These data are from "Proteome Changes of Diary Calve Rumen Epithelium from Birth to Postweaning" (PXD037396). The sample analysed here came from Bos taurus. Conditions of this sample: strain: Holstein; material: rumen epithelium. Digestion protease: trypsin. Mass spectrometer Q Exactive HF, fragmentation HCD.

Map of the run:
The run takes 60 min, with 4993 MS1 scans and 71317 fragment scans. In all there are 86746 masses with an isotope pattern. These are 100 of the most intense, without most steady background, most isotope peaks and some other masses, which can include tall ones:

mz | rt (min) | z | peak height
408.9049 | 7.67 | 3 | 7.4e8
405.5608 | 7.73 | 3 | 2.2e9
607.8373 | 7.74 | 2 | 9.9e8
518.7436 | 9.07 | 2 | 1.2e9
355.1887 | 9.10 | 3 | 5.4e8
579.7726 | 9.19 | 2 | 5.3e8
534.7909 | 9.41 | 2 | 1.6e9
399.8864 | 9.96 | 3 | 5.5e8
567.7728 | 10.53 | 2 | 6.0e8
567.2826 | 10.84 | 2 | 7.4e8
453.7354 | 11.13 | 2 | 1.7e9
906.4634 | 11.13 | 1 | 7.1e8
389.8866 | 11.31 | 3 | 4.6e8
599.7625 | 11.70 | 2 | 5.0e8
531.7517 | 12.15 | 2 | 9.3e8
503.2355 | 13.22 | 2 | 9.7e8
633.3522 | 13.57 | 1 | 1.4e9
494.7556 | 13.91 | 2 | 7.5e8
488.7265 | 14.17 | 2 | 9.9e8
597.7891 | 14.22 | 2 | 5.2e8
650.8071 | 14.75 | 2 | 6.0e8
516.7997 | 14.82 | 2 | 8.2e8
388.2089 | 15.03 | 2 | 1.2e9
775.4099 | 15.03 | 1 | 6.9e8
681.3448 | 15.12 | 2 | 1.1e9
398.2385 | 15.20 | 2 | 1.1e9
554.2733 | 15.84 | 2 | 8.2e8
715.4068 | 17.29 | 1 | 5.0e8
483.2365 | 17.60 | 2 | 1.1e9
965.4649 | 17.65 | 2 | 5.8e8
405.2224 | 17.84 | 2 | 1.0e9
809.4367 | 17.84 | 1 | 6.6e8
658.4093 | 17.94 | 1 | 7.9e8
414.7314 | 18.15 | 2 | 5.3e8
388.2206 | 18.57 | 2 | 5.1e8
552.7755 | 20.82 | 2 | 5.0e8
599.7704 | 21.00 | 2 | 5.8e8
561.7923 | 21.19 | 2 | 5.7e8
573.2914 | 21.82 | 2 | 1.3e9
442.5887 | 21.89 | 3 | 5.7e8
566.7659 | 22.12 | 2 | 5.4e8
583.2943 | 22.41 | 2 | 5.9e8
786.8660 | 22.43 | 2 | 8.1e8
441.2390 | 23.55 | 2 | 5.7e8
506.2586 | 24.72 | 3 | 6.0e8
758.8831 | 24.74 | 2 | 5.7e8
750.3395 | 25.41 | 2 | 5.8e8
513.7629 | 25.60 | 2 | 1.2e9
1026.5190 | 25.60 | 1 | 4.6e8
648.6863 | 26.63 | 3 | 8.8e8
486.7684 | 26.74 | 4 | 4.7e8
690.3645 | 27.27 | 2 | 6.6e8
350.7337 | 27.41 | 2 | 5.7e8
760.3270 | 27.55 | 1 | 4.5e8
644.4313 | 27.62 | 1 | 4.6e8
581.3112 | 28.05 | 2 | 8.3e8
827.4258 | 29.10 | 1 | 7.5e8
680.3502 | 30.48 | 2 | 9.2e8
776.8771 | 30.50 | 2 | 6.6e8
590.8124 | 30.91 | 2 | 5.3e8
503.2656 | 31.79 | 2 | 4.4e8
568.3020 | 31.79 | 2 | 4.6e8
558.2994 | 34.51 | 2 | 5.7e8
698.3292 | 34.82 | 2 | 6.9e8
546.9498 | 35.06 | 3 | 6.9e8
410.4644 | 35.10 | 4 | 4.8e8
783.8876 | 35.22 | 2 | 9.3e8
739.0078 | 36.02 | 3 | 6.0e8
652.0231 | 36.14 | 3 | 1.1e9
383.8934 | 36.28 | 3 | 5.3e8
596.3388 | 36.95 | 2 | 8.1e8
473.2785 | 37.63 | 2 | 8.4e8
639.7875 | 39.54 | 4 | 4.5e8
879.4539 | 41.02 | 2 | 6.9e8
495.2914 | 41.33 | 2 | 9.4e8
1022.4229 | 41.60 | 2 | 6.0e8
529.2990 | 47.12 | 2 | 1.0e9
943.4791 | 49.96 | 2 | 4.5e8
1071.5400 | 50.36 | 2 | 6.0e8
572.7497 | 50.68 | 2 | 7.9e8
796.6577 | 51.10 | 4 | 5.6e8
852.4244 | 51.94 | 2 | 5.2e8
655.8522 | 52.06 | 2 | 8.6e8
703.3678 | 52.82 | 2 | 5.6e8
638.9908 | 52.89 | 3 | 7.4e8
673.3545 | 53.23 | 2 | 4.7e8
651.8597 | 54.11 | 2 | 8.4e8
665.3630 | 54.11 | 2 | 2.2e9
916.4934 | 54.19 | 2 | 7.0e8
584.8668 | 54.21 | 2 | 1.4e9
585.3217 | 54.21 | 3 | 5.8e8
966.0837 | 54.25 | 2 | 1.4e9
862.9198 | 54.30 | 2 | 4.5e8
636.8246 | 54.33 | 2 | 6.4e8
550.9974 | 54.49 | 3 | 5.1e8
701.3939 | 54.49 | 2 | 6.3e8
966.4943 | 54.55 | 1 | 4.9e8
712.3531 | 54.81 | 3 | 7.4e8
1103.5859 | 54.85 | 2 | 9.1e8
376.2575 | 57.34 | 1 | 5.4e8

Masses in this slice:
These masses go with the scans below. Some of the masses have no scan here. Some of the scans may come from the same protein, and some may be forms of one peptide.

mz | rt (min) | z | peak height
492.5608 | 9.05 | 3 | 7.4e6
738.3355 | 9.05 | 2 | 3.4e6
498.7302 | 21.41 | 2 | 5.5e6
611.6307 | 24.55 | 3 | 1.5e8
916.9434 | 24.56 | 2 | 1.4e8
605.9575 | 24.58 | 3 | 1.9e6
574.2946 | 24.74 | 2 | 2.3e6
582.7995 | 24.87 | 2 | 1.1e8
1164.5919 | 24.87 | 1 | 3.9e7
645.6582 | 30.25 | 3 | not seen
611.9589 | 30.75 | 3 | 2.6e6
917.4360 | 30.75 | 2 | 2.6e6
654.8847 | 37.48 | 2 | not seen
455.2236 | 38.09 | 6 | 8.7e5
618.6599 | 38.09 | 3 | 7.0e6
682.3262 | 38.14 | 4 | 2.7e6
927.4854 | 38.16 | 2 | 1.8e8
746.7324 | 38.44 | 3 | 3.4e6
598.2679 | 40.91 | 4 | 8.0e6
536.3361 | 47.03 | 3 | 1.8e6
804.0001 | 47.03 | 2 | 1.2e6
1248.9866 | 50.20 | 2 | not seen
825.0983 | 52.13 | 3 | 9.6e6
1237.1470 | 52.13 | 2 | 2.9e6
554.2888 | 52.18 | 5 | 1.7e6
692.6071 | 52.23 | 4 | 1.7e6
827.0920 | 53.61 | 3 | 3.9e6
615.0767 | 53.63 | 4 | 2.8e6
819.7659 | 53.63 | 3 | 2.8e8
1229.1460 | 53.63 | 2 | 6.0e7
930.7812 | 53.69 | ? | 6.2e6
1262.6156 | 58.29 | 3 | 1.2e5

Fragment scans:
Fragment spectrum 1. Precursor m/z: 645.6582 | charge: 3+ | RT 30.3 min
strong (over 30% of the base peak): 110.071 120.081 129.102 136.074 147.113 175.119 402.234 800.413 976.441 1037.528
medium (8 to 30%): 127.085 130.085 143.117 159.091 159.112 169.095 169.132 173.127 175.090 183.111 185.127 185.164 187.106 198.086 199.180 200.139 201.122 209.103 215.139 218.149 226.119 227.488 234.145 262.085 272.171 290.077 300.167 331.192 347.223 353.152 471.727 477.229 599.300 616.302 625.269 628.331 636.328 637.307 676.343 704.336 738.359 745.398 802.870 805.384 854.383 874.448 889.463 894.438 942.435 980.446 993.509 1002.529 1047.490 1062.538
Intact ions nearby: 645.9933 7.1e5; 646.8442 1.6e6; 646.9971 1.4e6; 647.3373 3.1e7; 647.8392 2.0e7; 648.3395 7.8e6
Fragment ions:
mz,ion
147.113,y1
218.149,y2
704.336,y6
805.384,y7
942.435,y8
471.727,y8(2+)
599.300,y11(2+)
625.269,b6
738.359,b7
894.438,b9
993.509,b10
616.302,b12(2+)
802.870,b15(2+)
129.102,y1-18
130.085,y1-17
201.122,y2-17
175.090,a2
110.071,immonium H
Putative peptide: AMGDHLIVGVHTDEEIAK
Est. probability: 99%
Runners-up: none found
Source protein: Ethanolamine-phosphate cytidylyltransferase (PCYT2, Q5EA75)

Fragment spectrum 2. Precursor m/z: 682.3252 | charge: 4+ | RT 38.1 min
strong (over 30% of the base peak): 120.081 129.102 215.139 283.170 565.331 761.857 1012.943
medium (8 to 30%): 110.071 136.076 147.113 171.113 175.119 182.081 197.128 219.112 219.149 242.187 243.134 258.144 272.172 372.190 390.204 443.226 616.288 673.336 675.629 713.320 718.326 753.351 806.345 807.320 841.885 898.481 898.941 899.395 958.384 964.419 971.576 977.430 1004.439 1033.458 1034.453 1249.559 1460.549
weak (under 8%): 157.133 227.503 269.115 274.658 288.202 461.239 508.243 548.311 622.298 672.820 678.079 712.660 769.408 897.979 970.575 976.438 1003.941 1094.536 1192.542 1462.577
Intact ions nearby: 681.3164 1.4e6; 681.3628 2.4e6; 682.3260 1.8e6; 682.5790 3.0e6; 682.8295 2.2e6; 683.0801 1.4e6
Fragment ions:
mz,ion
175.119,y1
272.172,y2
565.331,y4
283.170,y4(2+)
616.288,y9(2+)
761.857,y12(2+)
508.243,y12(3+)
841.885,y13(2+)
964.419,y15(2+)
1012.943,y16(2+)
675.629,y16(3+)
718.326,y17(3+)
243.134,b2
390.204,b3
461.239,b4
548.311,y4-17
274.658,y4-17(2+)
753.351,y12-17(2+)
1003.941,y16-18(2+)
1004.439,y16-17(2+)
372.190,b3-18
443.226,b4-18
215.139,a2
678.079,precursor-17(4+)
219.112,internal FA
242.187,internal LK
110.071,immonium H
120.081,immonium F
Putative peptide: ELFALKPMNC[Carbamidomethyl]PGHC[Carbamidomethyl]LMFDHRPR
Est. probability: 99%
Runners-up: none found
Source protein: Threonine--tRNA ligase 1, cytoplasmic (TARS1, Q3ZBV8)

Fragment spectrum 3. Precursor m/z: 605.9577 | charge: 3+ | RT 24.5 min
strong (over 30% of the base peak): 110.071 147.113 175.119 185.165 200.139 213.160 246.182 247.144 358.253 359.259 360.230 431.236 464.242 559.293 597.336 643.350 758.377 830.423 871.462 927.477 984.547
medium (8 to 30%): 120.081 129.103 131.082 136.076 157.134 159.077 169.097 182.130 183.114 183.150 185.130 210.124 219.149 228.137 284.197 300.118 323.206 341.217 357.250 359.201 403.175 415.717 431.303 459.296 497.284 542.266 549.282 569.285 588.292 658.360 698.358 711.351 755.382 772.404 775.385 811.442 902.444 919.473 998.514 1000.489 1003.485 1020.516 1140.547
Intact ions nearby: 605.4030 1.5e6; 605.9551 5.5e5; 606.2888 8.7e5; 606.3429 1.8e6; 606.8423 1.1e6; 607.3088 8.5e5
Fragment ions:
mz,ion
175.119,y1
431.236,y4
559.293,y5
658.360,y6
772.404,y7
919.473,y8
1020.516,y9
159.077,b2
542.266,y5-17
755.382,y7-17
902.444,y8-17
1003.485,y9-17
1140.547,y10-17
131.082,a2
110.071,immonium H
120.081,immonium F
Putative peptide: SAQN[Ammonia-loss]FQHTFNVQAANR
Est. probability: 30%
Runners-up: SAQ[Ammonia-loss]NFQHTFNVQAANR, probability 20%; SAQNFQ[Ammonia-loss]HTFNVQAANR, probability 20%
Positional isomers that this scan does not fully resolve.
Source protein: Alpha-2-macroglobulin like 1 (A2ML1, F1MB32), if the peptide is right

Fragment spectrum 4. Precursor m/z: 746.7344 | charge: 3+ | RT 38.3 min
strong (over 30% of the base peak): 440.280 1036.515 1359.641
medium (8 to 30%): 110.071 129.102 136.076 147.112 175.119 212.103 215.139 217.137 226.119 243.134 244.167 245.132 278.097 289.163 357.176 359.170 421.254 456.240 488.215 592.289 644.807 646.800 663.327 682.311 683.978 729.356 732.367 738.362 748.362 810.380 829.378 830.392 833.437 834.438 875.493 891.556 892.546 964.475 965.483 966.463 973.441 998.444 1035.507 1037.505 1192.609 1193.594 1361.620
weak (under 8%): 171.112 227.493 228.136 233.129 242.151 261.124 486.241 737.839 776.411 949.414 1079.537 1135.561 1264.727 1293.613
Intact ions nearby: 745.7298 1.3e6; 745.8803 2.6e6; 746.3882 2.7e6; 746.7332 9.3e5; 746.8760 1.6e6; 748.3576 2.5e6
Fragment ions:
mz,ion
147.112,y1
244.167,y2
891.556,y8
1264.727,y11
875.493,y15(2+)
212.103,b2
359.170,b3
488.215,b4
682.311,b6
810.380,b7
973.441,b8
129.102,y1-18
1037.505,b18-17(2+)
110.071,immonium H
136.076,immonium Y
Putative peptide: PNFEPPQYPYIPAHITKPK with an M+1 precursor
Est. probability: 85%
Runners-up: none found

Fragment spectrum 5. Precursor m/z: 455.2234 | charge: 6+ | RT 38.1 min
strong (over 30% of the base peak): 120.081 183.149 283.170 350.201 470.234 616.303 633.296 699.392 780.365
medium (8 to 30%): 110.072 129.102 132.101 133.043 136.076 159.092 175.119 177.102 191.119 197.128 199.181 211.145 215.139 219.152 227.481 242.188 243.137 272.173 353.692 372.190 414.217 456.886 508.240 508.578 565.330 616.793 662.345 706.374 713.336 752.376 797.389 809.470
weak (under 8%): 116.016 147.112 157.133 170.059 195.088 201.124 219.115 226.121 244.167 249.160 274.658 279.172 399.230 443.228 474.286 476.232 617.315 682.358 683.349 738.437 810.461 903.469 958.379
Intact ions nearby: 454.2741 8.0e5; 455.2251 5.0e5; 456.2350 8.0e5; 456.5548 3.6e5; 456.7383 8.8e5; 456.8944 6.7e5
The same neutral mass as scan 2, at another charge and at about the same time. Recurring here: scan 2's b2, y1, y2, y4, y4(2+), y9(2+) and y12(3+).
Fragment ions:
mz,ion
175.119,y1
272.173,y2
565.330,y4
283.170,y4(2+)
414.217,y6(2+)
616.303,y9(2+)
456.886,y10(3+)
713.336,y11(2+)
508.240,y12(3+)
243.137,b2
274.658,y4-17(2+)
662.345,y5-18
372.190,b3-18
443.228,b4-18
215.139,a2
110.072,immonium H
120.081,immonium F
133.043,immonium C(cam)
508.578,y12(3+) 13C
Putative peptide: ELFALKPMNC[Carbamidomethyl]PGHC[Carbamidomethyl]LMFDHRPR
Est. probability: 90%
Runners-up: none found
Source protein: Threonine--tRNA ligase 1, cytoplasmic (TARS1, Q3ZBV8)

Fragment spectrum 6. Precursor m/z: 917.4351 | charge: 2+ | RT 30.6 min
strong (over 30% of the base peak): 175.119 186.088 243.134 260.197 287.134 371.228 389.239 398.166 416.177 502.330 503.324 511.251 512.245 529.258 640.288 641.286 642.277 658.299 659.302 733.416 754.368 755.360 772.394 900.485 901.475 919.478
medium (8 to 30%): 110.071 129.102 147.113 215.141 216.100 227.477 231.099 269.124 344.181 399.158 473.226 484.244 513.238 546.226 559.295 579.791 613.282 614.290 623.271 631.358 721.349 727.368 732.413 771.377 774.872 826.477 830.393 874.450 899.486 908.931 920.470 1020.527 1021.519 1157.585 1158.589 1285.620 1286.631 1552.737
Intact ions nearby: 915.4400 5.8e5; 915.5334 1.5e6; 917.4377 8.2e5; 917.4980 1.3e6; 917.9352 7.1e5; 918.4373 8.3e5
Fragment ions:
mz,ion
175.119,y1
559.295,y5
919.478,y8
1020.527,y9
1157.585,y10
1286.631,y11
287.134,b3
830.393,b15(2+)
269.124,b3-18
908.931,precursor-17(2+)
110.071,immonium H
Putative peptide: SAQNFQ[Deamidated]HTFNVQAANR
Est. probability: 90%
Runners-up: SAQN[Deamidated]FQHTFNVQAANR, probability 10%
Positional isomers that this scan does not fully resolve.
Source protein: Alpha-2-macroglobulin like 1 (A2ML1, F1MB32)

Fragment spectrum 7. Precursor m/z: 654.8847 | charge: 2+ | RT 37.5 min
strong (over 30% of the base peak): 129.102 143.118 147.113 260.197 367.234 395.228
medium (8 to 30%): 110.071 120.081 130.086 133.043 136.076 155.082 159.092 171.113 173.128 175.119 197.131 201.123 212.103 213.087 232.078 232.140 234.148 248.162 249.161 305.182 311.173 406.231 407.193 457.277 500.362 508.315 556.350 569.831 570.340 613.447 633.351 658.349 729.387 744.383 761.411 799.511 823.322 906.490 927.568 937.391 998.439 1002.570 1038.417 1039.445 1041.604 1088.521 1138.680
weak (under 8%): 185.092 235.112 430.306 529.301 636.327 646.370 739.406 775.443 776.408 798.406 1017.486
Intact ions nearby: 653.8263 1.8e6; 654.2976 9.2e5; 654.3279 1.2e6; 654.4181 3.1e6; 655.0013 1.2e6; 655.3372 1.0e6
Fragment ions:
mz,ion
175.119,y1
500.362,y4
613.447,y5
799.511,y7
927.568,y8
1041.604,y9
1138.680,y10
569.831,y10(2+)
171.113,b2
143.118,a2
646.370,precursor-17(2+)
311.173,internal VPN
Putative peptide: AVPNQGEILVIR
Est. probability: 99%
Runners-up: none found
Source protein: dynamin GTPase (DNM2, A0ABI0NJP7)

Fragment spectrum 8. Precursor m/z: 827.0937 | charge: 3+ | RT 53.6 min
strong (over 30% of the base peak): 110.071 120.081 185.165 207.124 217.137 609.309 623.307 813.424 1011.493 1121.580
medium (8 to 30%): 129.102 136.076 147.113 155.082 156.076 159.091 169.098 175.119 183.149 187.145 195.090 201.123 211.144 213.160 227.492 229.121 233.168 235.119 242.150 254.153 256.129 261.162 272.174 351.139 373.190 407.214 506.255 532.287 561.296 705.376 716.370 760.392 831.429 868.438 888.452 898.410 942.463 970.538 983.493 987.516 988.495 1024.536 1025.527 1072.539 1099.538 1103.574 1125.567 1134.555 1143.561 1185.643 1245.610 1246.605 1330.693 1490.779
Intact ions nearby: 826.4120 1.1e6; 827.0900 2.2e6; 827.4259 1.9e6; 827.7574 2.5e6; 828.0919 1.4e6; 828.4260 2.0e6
Fragment ions:
mz,ion
147.113,y1
705.376,y7
868.438,y8
1024.536,y10
1121.580,y11
561.296,y11(2+)
213.160,b2
898.410,b7
1011.493,b8
1245.610,b10
623.307,b10(2+)
129.102,y1-18
1103.574,y11-18
185.165,a2
983.493,a8
155.082,internal PG
183.149,internal LP-28
207.124,internal PH-28
211.144,internal LP
235.119,internal PH
254.153,internal PGV
110.071,immonium H
120.081,immonium F
136.076,immonium Y
1246.605,b10 13C
Putative peptide: LVFQQEMLPHIPGVYTLEASGK with a sodium ion in place of a proton (+21.982 Da) (unlocalised)
Est. probability: 40%
Runners-up: none found
Source protein: Alpha-2-macroglobulin like 1 (A2ML1, F1MB32), if the peptide is right

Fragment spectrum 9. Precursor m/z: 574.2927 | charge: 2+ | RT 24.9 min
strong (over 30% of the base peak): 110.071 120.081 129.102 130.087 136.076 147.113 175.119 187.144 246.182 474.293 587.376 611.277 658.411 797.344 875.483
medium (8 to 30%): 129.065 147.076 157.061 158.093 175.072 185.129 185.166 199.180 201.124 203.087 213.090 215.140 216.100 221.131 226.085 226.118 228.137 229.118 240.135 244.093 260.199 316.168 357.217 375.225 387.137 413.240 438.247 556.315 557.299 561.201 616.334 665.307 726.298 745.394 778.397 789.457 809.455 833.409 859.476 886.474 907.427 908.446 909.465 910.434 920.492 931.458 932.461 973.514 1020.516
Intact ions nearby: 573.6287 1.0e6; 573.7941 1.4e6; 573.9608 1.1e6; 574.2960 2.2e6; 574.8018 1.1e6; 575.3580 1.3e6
Fragment ions:
mz,ion
147.113,y1
246.182,y2
375.225,y3
474.293,y4
587.376,y5
658.411,y6
789.457,y7
886.474,y8
973.514,y9
175.072,b2
561.201,b6
129.102,y1-18
130.087,y1-17
357.217,y3-18
157.061,b2-18
244.093,b3-18
147.076,a2
316.168,internal MAI
387.137,internal SN[Ammonia-loss]MA
413.240,internal AIVE
Putative peptide: SSSN[Ammonia-loss]MAIVEVK
Est. probability: 40%
Runners-up: none found
Source protein: Alpha-2-macroglobulin like 1 (A2ML1, F1MB32), if the peptide is right

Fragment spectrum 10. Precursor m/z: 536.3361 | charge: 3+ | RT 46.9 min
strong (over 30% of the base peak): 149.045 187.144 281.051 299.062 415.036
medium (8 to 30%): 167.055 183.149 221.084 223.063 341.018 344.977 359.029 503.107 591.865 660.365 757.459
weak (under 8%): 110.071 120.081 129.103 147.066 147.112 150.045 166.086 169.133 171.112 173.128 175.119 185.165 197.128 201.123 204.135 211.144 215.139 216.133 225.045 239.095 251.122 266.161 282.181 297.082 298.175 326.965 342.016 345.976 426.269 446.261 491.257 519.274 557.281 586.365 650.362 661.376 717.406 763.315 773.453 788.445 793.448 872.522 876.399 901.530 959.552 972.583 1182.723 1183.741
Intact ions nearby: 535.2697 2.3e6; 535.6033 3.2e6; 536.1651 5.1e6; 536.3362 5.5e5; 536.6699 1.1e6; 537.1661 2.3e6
Fragment ions:
mz,ion
147.112,y1
204.135,y2
282.181,y5(2+)
757.459,y7
972.583,y9
1182.723,y11
591.865,y11(2+)
215.139,b2
129.103,y1-18
197.128,b2-18
187.144,a2
120.081,immonium F
Putative peptide: TIPIPISKPPVFIGK
Est. probability: 90%
Runners-up: none found
Source protein: Lipoamide acyltransferase component of branched-chain alpha-keto acid dehydrogenase complex, mitochondrial (DBT, P11181)

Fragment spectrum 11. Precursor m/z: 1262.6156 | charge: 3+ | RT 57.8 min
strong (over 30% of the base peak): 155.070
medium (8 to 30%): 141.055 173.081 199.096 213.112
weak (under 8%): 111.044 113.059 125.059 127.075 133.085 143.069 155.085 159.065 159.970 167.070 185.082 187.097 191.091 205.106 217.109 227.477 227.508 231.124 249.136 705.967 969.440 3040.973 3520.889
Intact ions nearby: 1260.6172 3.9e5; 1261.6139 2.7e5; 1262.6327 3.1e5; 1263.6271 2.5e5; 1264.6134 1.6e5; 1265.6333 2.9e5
Fragment ions: none
Putative peptide: unknown

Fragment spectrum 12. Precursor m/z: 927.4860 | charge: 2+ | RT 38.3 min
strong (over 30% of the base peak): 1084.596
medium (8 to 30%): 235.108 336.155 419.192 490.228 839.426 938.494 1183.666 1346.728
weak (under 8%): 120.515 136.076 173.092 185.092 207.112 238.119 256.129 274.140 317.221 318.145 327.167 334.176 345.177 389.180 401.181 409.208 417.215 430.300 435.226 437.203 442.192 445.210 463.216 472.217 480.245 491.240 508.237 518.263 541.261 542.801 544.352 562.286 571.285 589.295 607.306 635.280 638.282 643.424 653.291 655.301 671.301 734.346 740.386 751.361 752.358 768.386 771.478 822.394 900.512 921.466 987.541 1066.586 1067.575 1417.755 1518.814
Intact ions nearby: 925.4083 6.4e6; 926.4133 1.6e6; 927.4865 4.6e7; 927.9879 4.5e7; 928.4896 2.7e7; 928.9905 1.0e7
Fragment ions:
mz,ion
317.221,y3
430.300,y4
544.352,y5
643.424,y6
771.478,y7
900.512,y8
987.541,y9
1084.596,y10
542.801,y10(2+)
1183.666,y11
1346.728,y12
1417.755,y13
1518.814,y14
235.108,b2
336.155,b3
437.203,b4
508.237,b5
671.301,b6
1066.586,y10-18
1067.575,y10-17
318.145,b3-18
419.192,b4-18
490.228,b5-18
653.291,b6-18
752.358,b7-18
207.112,a2
409.208,a4
480.245,a5
173.092,internal AT
185.092,internal PS
256.129,internal ATT-18
274.140,internal ATT
334.176,internal AYV
345.177,internal ATTA
435.226,internal TAYV
442.192,internal PSEQ
541.261,internal PSEQV
655.301,internal PSEQVN
136.076,immonium Y
Putative peptide: YATTAYVPSEQVNLAVK
Est. probability: 99%
Runners-up: none found
Source protein: Alpha-2-macroglobulin like 1 (A2ML1, F1MB32)

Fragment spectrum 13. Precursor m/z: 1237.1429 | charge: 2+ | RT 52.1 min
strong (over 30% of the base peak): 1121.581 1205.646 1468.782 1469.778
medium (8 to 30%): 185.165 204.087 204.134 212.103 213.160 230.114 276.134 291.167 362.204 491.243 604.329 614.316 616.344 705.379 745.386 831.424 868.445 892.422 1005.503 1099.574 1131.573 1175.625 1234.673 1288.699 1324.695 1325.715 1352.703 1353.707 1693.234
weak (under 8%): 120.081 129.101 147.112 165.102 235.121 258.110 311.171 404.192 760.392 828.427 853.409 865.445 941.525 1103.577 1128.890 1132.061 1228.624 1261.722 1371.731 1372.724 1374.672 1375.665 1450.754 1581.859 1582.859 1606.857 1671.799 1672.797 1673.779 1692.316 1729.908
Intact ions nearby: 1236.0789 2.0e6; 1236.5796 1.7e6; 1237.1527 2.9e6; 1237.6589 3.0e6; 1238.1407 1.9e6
Fragment ions:
mz,ion
147.112,y1
204.134,y2
291.167,y3
362.204,y4
491.243,y5
604.329,y6
705.379,y7
868.445,y8
1121.581,y11
1234.673,y12
1371.731,y13
1468.782,y14
1581.859,y15
213.160,b2
616.344,b5
745.386,b6
892.422,b7
1005.503,b8
1352.703,b11
129.101,y1-18
1103.577,y11-18
1353.707,y13-18
1450.754,y14-18
828.427,b7-64
1175.625,b10-64
1288.699,b11-64
185.165,a2
1228.624,precursor-17(2+)
230.114,internal QE-28
258.110,internal QE
276.134,internal FQ
404.192,internal FQQ
120.081,immonium F
1372.724,y13 13C
1469.778,y14 13C
1582.859,y15 13C
Putative peptide: LVFQQEM[Oxidation]LPHIPGVYTLEASGK
Est. probability: 99%
Runners-up: none found
Source protein: Alpha-2-macroglobulin like 1 (A2ML1, F1MB32)

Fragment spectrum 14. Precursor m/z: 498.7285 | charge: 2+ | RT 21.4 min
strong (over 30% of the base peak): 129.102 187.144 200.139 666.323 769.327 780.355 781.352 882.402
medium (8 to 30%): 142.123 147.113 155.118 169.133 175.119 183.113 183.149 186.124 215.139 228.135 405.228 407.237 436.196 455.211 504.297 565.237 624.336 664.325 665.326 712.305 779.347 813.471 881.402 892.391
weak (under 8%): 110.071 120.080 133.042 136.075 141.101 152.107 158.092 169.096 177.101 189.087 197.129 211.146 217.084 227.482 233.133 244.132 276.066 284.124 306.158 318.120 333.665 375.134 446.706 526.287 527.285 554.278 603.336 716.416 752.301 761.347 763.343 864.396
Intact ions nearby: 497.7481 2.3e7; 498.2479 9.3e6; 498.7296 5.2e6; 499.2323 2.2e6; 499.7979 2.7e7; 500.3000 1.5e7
Fragment ions:
mz,ion
175.119,y1
436.196,y3
565.237,y4
712.305,y5
769.327,y6
882.402,y7
228.135,b2
158.092,y1-17
318.120,y2-17
752.301,y6-17
864.396,y7-18
200.139,a2
120.080,immonium F
133.042,immonium C(cam)
Putative peptide: NIGFETC[Carbamidomethyl]R
Est. probability: 99%
Runners-up: none found
Source protein: CD44 antigen (CD44, Q29423)

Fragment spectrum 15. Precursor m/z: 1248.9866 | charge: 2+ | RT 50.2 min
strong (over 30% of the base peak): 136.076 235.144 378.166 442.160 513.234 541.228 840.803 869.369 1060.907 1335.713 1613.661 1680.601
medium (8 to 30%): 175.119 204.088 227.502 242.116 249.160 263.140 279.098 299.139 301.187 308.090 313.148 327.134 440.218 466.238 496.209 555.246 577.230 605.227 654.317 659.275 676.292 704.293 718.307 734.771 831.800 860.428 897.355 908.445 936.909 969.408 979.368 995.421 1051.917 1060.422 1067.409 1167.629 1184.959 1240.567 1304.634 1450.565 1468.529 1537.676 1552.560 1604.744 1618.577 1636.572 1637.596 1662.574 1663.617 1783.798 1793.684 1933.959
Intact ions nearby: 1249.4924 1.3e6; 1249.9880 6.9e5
Fragment ions:
mz,ion
308.090,y2
1468.529,y12
1680.601,y14
1793.684,y15
263.140,b2
378.166,b3
541.228,b4
704.293,b5
235.144,a2
513.234,a4
440.218,internal YYL
442.160,internal YDY
555.246,internal DYYL
605.227,internal YDYY
136.076,immonium Y
Putative peptide: VYDYYLPDEQATIQYSDSC[Carbamidomethyl]E, carrying a calcium ion in place of two protons (+37.947 Da) at an undetermined site
Est. probability: 40%
Runners-up: none found
Source protein: Alpha-2-macroglobulin like 1 (A2ML1, F1MB32), if the peptide is right

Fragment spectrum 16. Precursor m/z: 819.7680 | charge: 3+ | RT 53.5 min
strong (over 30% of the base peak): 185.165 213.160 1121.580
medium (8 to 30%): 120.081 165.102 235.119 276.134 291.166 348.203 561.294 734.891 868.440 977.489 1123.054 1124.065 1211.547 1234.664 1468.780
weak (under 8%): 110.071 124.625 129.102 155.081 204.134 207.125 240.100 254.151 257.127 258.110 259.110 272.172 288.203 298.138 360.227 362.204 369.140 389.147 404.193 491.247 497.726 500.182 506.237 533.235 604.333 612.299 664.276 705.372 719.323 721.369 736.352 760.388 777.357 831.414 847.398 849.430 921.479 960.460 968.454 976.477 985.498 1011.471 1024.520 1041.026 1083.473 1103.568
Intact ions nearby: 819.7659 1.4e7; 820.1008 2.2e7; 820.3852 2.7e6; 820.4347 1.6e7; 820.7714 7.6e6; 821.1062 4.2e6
Compared with scan 13, this peptide measures about 15.99 Da lighter. Shared peaks include scan 13's y4, y5, y6, y7, y8, y11, y12 and y14.
Fragment ions:
mz,ion
204.134,y2
291.166,y3
362.204,y4
491.247,y5
604.333,y6
705.372,y7
868.440,y8
1024.520,y10
1121.580,y11
561.294,y11(2+)
1234.664,y12
1468.780,y14
734.891,y14(2+)
921.479,y17(2+)
985.498,y18(2+)
1123.054,y20(2+)
213.160,b2
360.227,b3
129.102,y1-18
1103.568,y11-18
1041.026,y19-17(2+)
185.165,a2
155.081,internal PG
207.125,internal PH-28
235.119,internal PH
254.151,internal PGV
258.110,internal QE
276.134,internal FQ
348.203,internal LPH
389.147,internal QEM
404.193,internal FQQ
533.235,internal FQQE
110.071,immonium H
120.081,immonium F
Putative peptide: LVFQQEMLPHIPGVYTLEASGK
Est. probability: 99%
Runners-up: none found
Source protein: Alpha-2-macroglobulin like 1 (A2ML1, F1MB32)

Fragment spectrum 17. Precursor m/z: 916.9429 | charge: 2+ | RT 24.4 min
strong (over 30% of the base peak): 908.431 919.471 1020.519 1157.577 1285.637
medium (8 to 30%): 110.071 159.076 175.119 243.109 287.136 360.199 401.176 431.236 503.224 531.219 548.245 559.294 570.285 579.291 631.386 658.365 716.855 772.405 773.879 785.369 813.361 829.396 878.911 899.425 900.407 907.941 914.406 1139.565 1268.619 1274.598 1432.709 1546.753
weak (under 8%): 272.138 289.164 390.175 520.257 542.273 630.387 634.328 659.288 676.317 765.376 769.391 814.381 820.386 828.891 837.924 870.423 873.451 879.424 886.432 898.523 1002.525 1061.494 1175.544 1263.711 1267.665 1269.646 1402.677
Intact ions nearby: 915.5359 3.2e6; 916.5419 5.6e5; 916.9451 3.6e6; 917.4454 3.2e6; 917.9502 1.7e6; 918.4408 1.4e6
Relative to scan 6, this peptide measures about 0.98 Da lighter. Shared peaks include scan 6's b3, y1, y5, y8, y9 and y10. Shifted by that mass: scan 6's y11 to 1285.637.
Fragment ions:
mz,ion
175.119,y1
289.164,y2
360.199,y3
431.236,y4
559.294,y5
658.365,y6
772.405,y7
919.471,y8
1020.519,y9
1157.577,y10
579.291,y10(2+)
1285.637,y11
1432.709,y12
716.855,y12(2+)
1546.753,y13
773.879,y13(2+)
159.076,b2
287.136,b3
401.176,b4
548.245,b5
813.361,b7
914.406,b8
1061.494,b9
1274.598,b11
272.138,y2-17
542.273,y5-17
1002.525,y9-18
1139.565,y10-18
570.285,y10-18(2+)
1268.619,y11-17
634.328,y11-18(2+)
765.376,y13-17(2+)
828.891,y14-18(2+)
829.396,y14-17(2+)
531.219,b5-17
659.288,b6-17
785.369,a7
907.941,precursor-18(2+)
908.431,precursor-17(2+)
243.109,internal QN
390.175,internal QNF
110.071,immonium H
Putative peptide: SAQNFQHTFNVQAANR
Est. probability: 99%
Runners-up: none found
Source protein: Alpha-2-macroglobulin like 1 (A2ML1, F1MB32)

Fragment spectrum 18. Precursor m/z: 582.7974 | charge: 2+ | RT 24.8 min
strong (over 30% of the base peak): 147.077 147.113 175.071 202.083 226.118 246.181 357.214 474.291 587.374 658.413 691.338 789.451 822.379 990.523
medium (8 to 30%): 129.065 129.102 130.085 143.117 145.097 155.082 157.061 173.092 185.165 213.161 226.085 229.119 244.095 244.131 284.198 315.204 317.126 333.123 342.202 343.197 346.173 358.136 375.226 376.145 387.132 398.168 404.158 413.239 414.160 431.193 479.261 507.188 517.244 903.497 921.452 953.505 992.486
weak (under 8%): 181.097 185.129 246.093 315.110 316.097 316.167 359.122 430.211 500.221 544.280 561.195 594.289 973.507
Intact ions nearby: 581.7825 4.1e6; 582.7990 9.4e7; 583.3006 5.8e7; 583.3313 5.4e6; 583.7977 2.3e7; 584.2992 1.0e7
Fragment ions:
mz,ion
147.113,y1
246.181,y2
375.226,y3
474.291,y4
587.374,y5
658.413,y6
789.451,y7
903.497,y8
990.523,y9
175.071,b2
376.145,b4
507.188,b5
129.102,y1-18
130.085,y1-17
357.214,y3-18
973.507,y9-17
157.061,b2-18
244.095,b3-18
358.136,b4-18
359.122,b4-17
561.195,b6-17
147.077,a2
185.129,internal AI
185.165,internal IV-28
202.083,internal SN
213.161,internal IV
229.119,internal VE
246.093,internal NM
284.198,internal AIV
315.110,internal SNM-18
316.167,internal MAI
317.126,internal NMA
333.123,internal SNM
342.202,internal IVE
404.158,internal SNMA
413.239,internal AIVE
430.211,internal NMAI
Putative peptide: SSSNMAIVEVK
Est. probability: 99%
Runners-up: none found
Source protein: Alpha-2-macroglobulin like 1 (A2ML1, F1MB32)

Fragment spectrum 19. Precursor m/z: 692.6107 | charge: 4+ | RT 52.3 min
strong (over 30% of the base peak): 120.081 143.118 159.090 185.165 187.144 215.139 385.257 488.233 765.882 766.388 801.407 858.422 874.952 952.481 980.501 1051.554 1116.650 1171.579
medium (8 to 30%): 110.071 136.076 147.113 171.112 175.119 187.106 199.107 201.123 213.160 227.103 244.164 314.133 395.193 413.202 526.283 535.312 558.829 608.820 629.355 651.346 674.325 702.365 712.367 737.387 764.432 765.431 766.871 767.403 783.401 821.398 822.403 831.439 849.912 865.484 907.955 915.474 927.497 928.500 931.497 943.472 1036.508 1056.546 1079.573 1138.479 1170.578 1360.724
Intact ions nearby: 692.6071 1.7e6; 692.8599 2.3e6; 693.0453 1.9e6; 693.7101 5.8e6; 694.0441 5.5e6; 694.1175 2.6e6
Fragment ions:
mz,ion
175.119,y1
629.355,y5
865.484,y7
980.501,y8
1079.573,y9
608.820,y10(2+)
765.882,y14(2+)
801.407,y15(2+)
858.422,y16(2+)
907.955,y17(2+)
943.472,y18(2+)
1036.508,y19(2+)
171.112,b2
849.912,y16-17(2+)
143.118,a2
314.133,internal PES
413.202,internal PESV
712.367,internal PESVIW
110.071,immonium H
120.081,immonium F
159.090,immonium W
766.388,y14(2+) 13C
Putative peptide: GLPESVIWAVNAGGEAHVDVHGIHFR
Est. probability: 99%
Runners-up: none found
Source protein: Malectin (MLEC, A0AAA9TDE9)

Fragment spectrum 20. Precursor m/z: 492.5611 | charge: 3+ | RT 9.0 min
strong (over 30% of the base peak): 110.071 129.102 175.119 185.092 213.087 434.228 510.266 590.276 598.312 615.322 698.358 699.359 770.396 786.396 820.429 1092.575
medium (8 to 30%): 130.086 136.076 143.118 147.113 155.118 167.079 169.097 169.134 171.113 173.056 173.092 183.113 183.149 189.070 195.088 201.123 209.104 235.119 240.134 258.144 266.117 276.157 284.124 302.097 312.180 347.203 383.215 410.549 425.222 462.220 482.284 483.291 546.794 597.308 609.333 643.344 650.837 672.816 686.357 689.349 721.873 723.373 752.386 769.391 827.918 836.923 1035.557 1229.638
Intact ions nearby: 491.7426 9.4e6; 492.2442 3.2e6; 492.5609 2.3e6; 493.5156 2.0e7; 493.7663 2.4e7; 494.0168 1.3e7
Fragment ions:
mz,ion
147.113,y1
276.157,y2
462.220,y4
590.276,y6
689.349,y7
786.396,y8
672.816,y13(2+)
189.070,b2
129.102,y1-18
130.086,y1-17
258.144,y2-18
Putative peptide: MGDEEKPVGAGEEK
Est. probability: 90%
Runners-up: none found
Source protein: Threonine--tRNA ligase 1, cytoplasmic (TARS1, Q3ZBV8)
Likely interfering peptide: KAVETAAAHGSKPNVYATR [z=4] - y1 175.119, y3 347.203, y4 510.266, y5 609.333, y7 820.429, y9 1035.557, y10 1092.575, y11 1229.638

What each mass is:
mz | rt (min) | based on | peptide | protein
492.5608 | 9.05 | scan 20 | MGDEEKPVGAGEEK | TARS1
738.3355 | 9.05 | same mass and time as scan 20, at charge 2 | MGDEEKPVGAGEEK | TARS1
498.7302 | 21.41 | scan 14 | NIGFETC[Carbamidomethyl]R | CD44
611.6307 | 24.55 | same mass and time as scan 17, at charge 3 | SAQNFQHTFNVQAANR | A2ML1
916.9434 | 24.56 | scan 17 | SAQNFQHTFNVQAANR | A2ML1
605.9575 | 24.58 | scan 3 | SAQN[Ammonia-loss]FQHTFNVQAANR (only a guess) | A2ML1, if the peptide is right
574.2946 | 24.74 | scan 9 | SSSN[Ammonia-loss]MAIVEVK (only a guess) | A2ML1, if the peptide is right
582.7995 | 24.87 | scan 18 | SSSNMAIVEVK | A2ML1
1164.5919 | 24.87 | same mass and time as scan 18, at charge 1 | SSSNMAIVEVK | A2ML1
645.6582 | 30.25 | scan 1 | AMGDHLIVGVHTDEEIAK | PCYT2
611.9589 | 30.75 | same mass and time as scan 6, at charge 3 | SAQNFQ[Deamidated]HTFNVQAANR (site uncertain) | A2ML1
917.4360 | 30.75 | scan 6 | SAQNFQ[Deamidated]HTFNVQAANR (site uncertain) | A2ML1
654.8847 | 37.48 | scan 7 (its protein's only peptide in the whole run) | AVPNQGEILVIR | DNM2 (rests on one peptide)
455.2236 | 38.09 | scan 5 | ELFALKPMNC[Carbamidomethyl]PGHC[Carbamidomethyl]LMFDHRPR | TARS1
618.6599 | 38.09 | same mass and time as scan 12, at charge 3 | YATTAYVPSEQVNLAVK | A2ML1
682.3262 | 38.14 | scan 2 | ELFALKPMNC[Carbamidomethyl]PGHC[Carbamidomethyl]LMFDHRPR | TARS1
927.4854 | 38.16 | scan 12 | YATTAYVPSEQVNLAVK | A2ML1
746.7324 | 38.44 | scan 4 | PNFEPPQYPYIPAHITKPK with an M+1 precursor | -
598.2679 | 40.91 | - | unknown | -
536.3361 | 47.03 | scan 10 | TIPIPISKPPVFIGK | DBT
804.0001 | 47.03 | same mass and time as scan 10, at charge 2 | TIPIPISKPPVFIGK | DBT
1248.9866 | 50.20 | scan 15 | VYDYYLPDEQATIQYSDSC[Carbamidomethyl]E, carrying a calcium ion in place of two protons (+37.947 Da) at an undetermined site (only a guess) | A2ML1, if the peptide is right
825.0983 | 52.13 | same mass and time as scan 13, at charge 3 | LVFQQEM[Oxidation]LPHIPGVYTLEASGK | A2ML1
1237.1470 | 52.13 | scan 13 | LVFQQEM[Oxidation]LPHIPGVYTLEASGK | A2ML1
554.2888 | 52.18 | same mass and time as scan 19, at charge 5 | GLPESVIWAVNAGGEAHVDVHGIHFR | MLEC
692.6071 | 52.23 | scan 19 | GLPESVIWAVNAGGEAHVDVHGIHFR | MLEC
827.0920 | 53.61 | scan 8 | LVFQQEMLPHIPGVYTLEASGK with a sodium ion in place of a proton (+21.982 Da); the site is not settled (only a guess) | A2ML1, if the peptide is right
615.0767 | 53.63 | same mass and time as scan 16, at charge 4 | LVFQQEMLPHIPGVYTLEASGK | A2ML1
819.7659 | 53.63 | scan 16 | LVFQQEMLPHIPGVYTLEASGK | A2ML1
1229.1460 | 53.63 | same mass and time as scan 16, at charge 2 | LVFQQEMLPHIPGVYTLEASGK | A2ML1
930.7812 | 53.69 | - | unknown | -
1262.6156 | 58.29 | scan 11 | unknown | -

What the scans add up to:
- Scans 2, 5 and 20: 2 peptides of Threonine--tRNA ligase 1, cytoplasmic (TARS1, Q3ZBV8). These scans cover residues 13-26 and 404-425 of its 723 residues.
- Scans 6, 12, 13, 16, 17 and 18: 4 peptides of Alpha-2-macroglobulin like 1 (A2ML1, F1MB32). These scans cover residues 1255-1309 and 1364-1374 of its 1458 residues. Scans 3, 8, 9 and 15 may belong here too.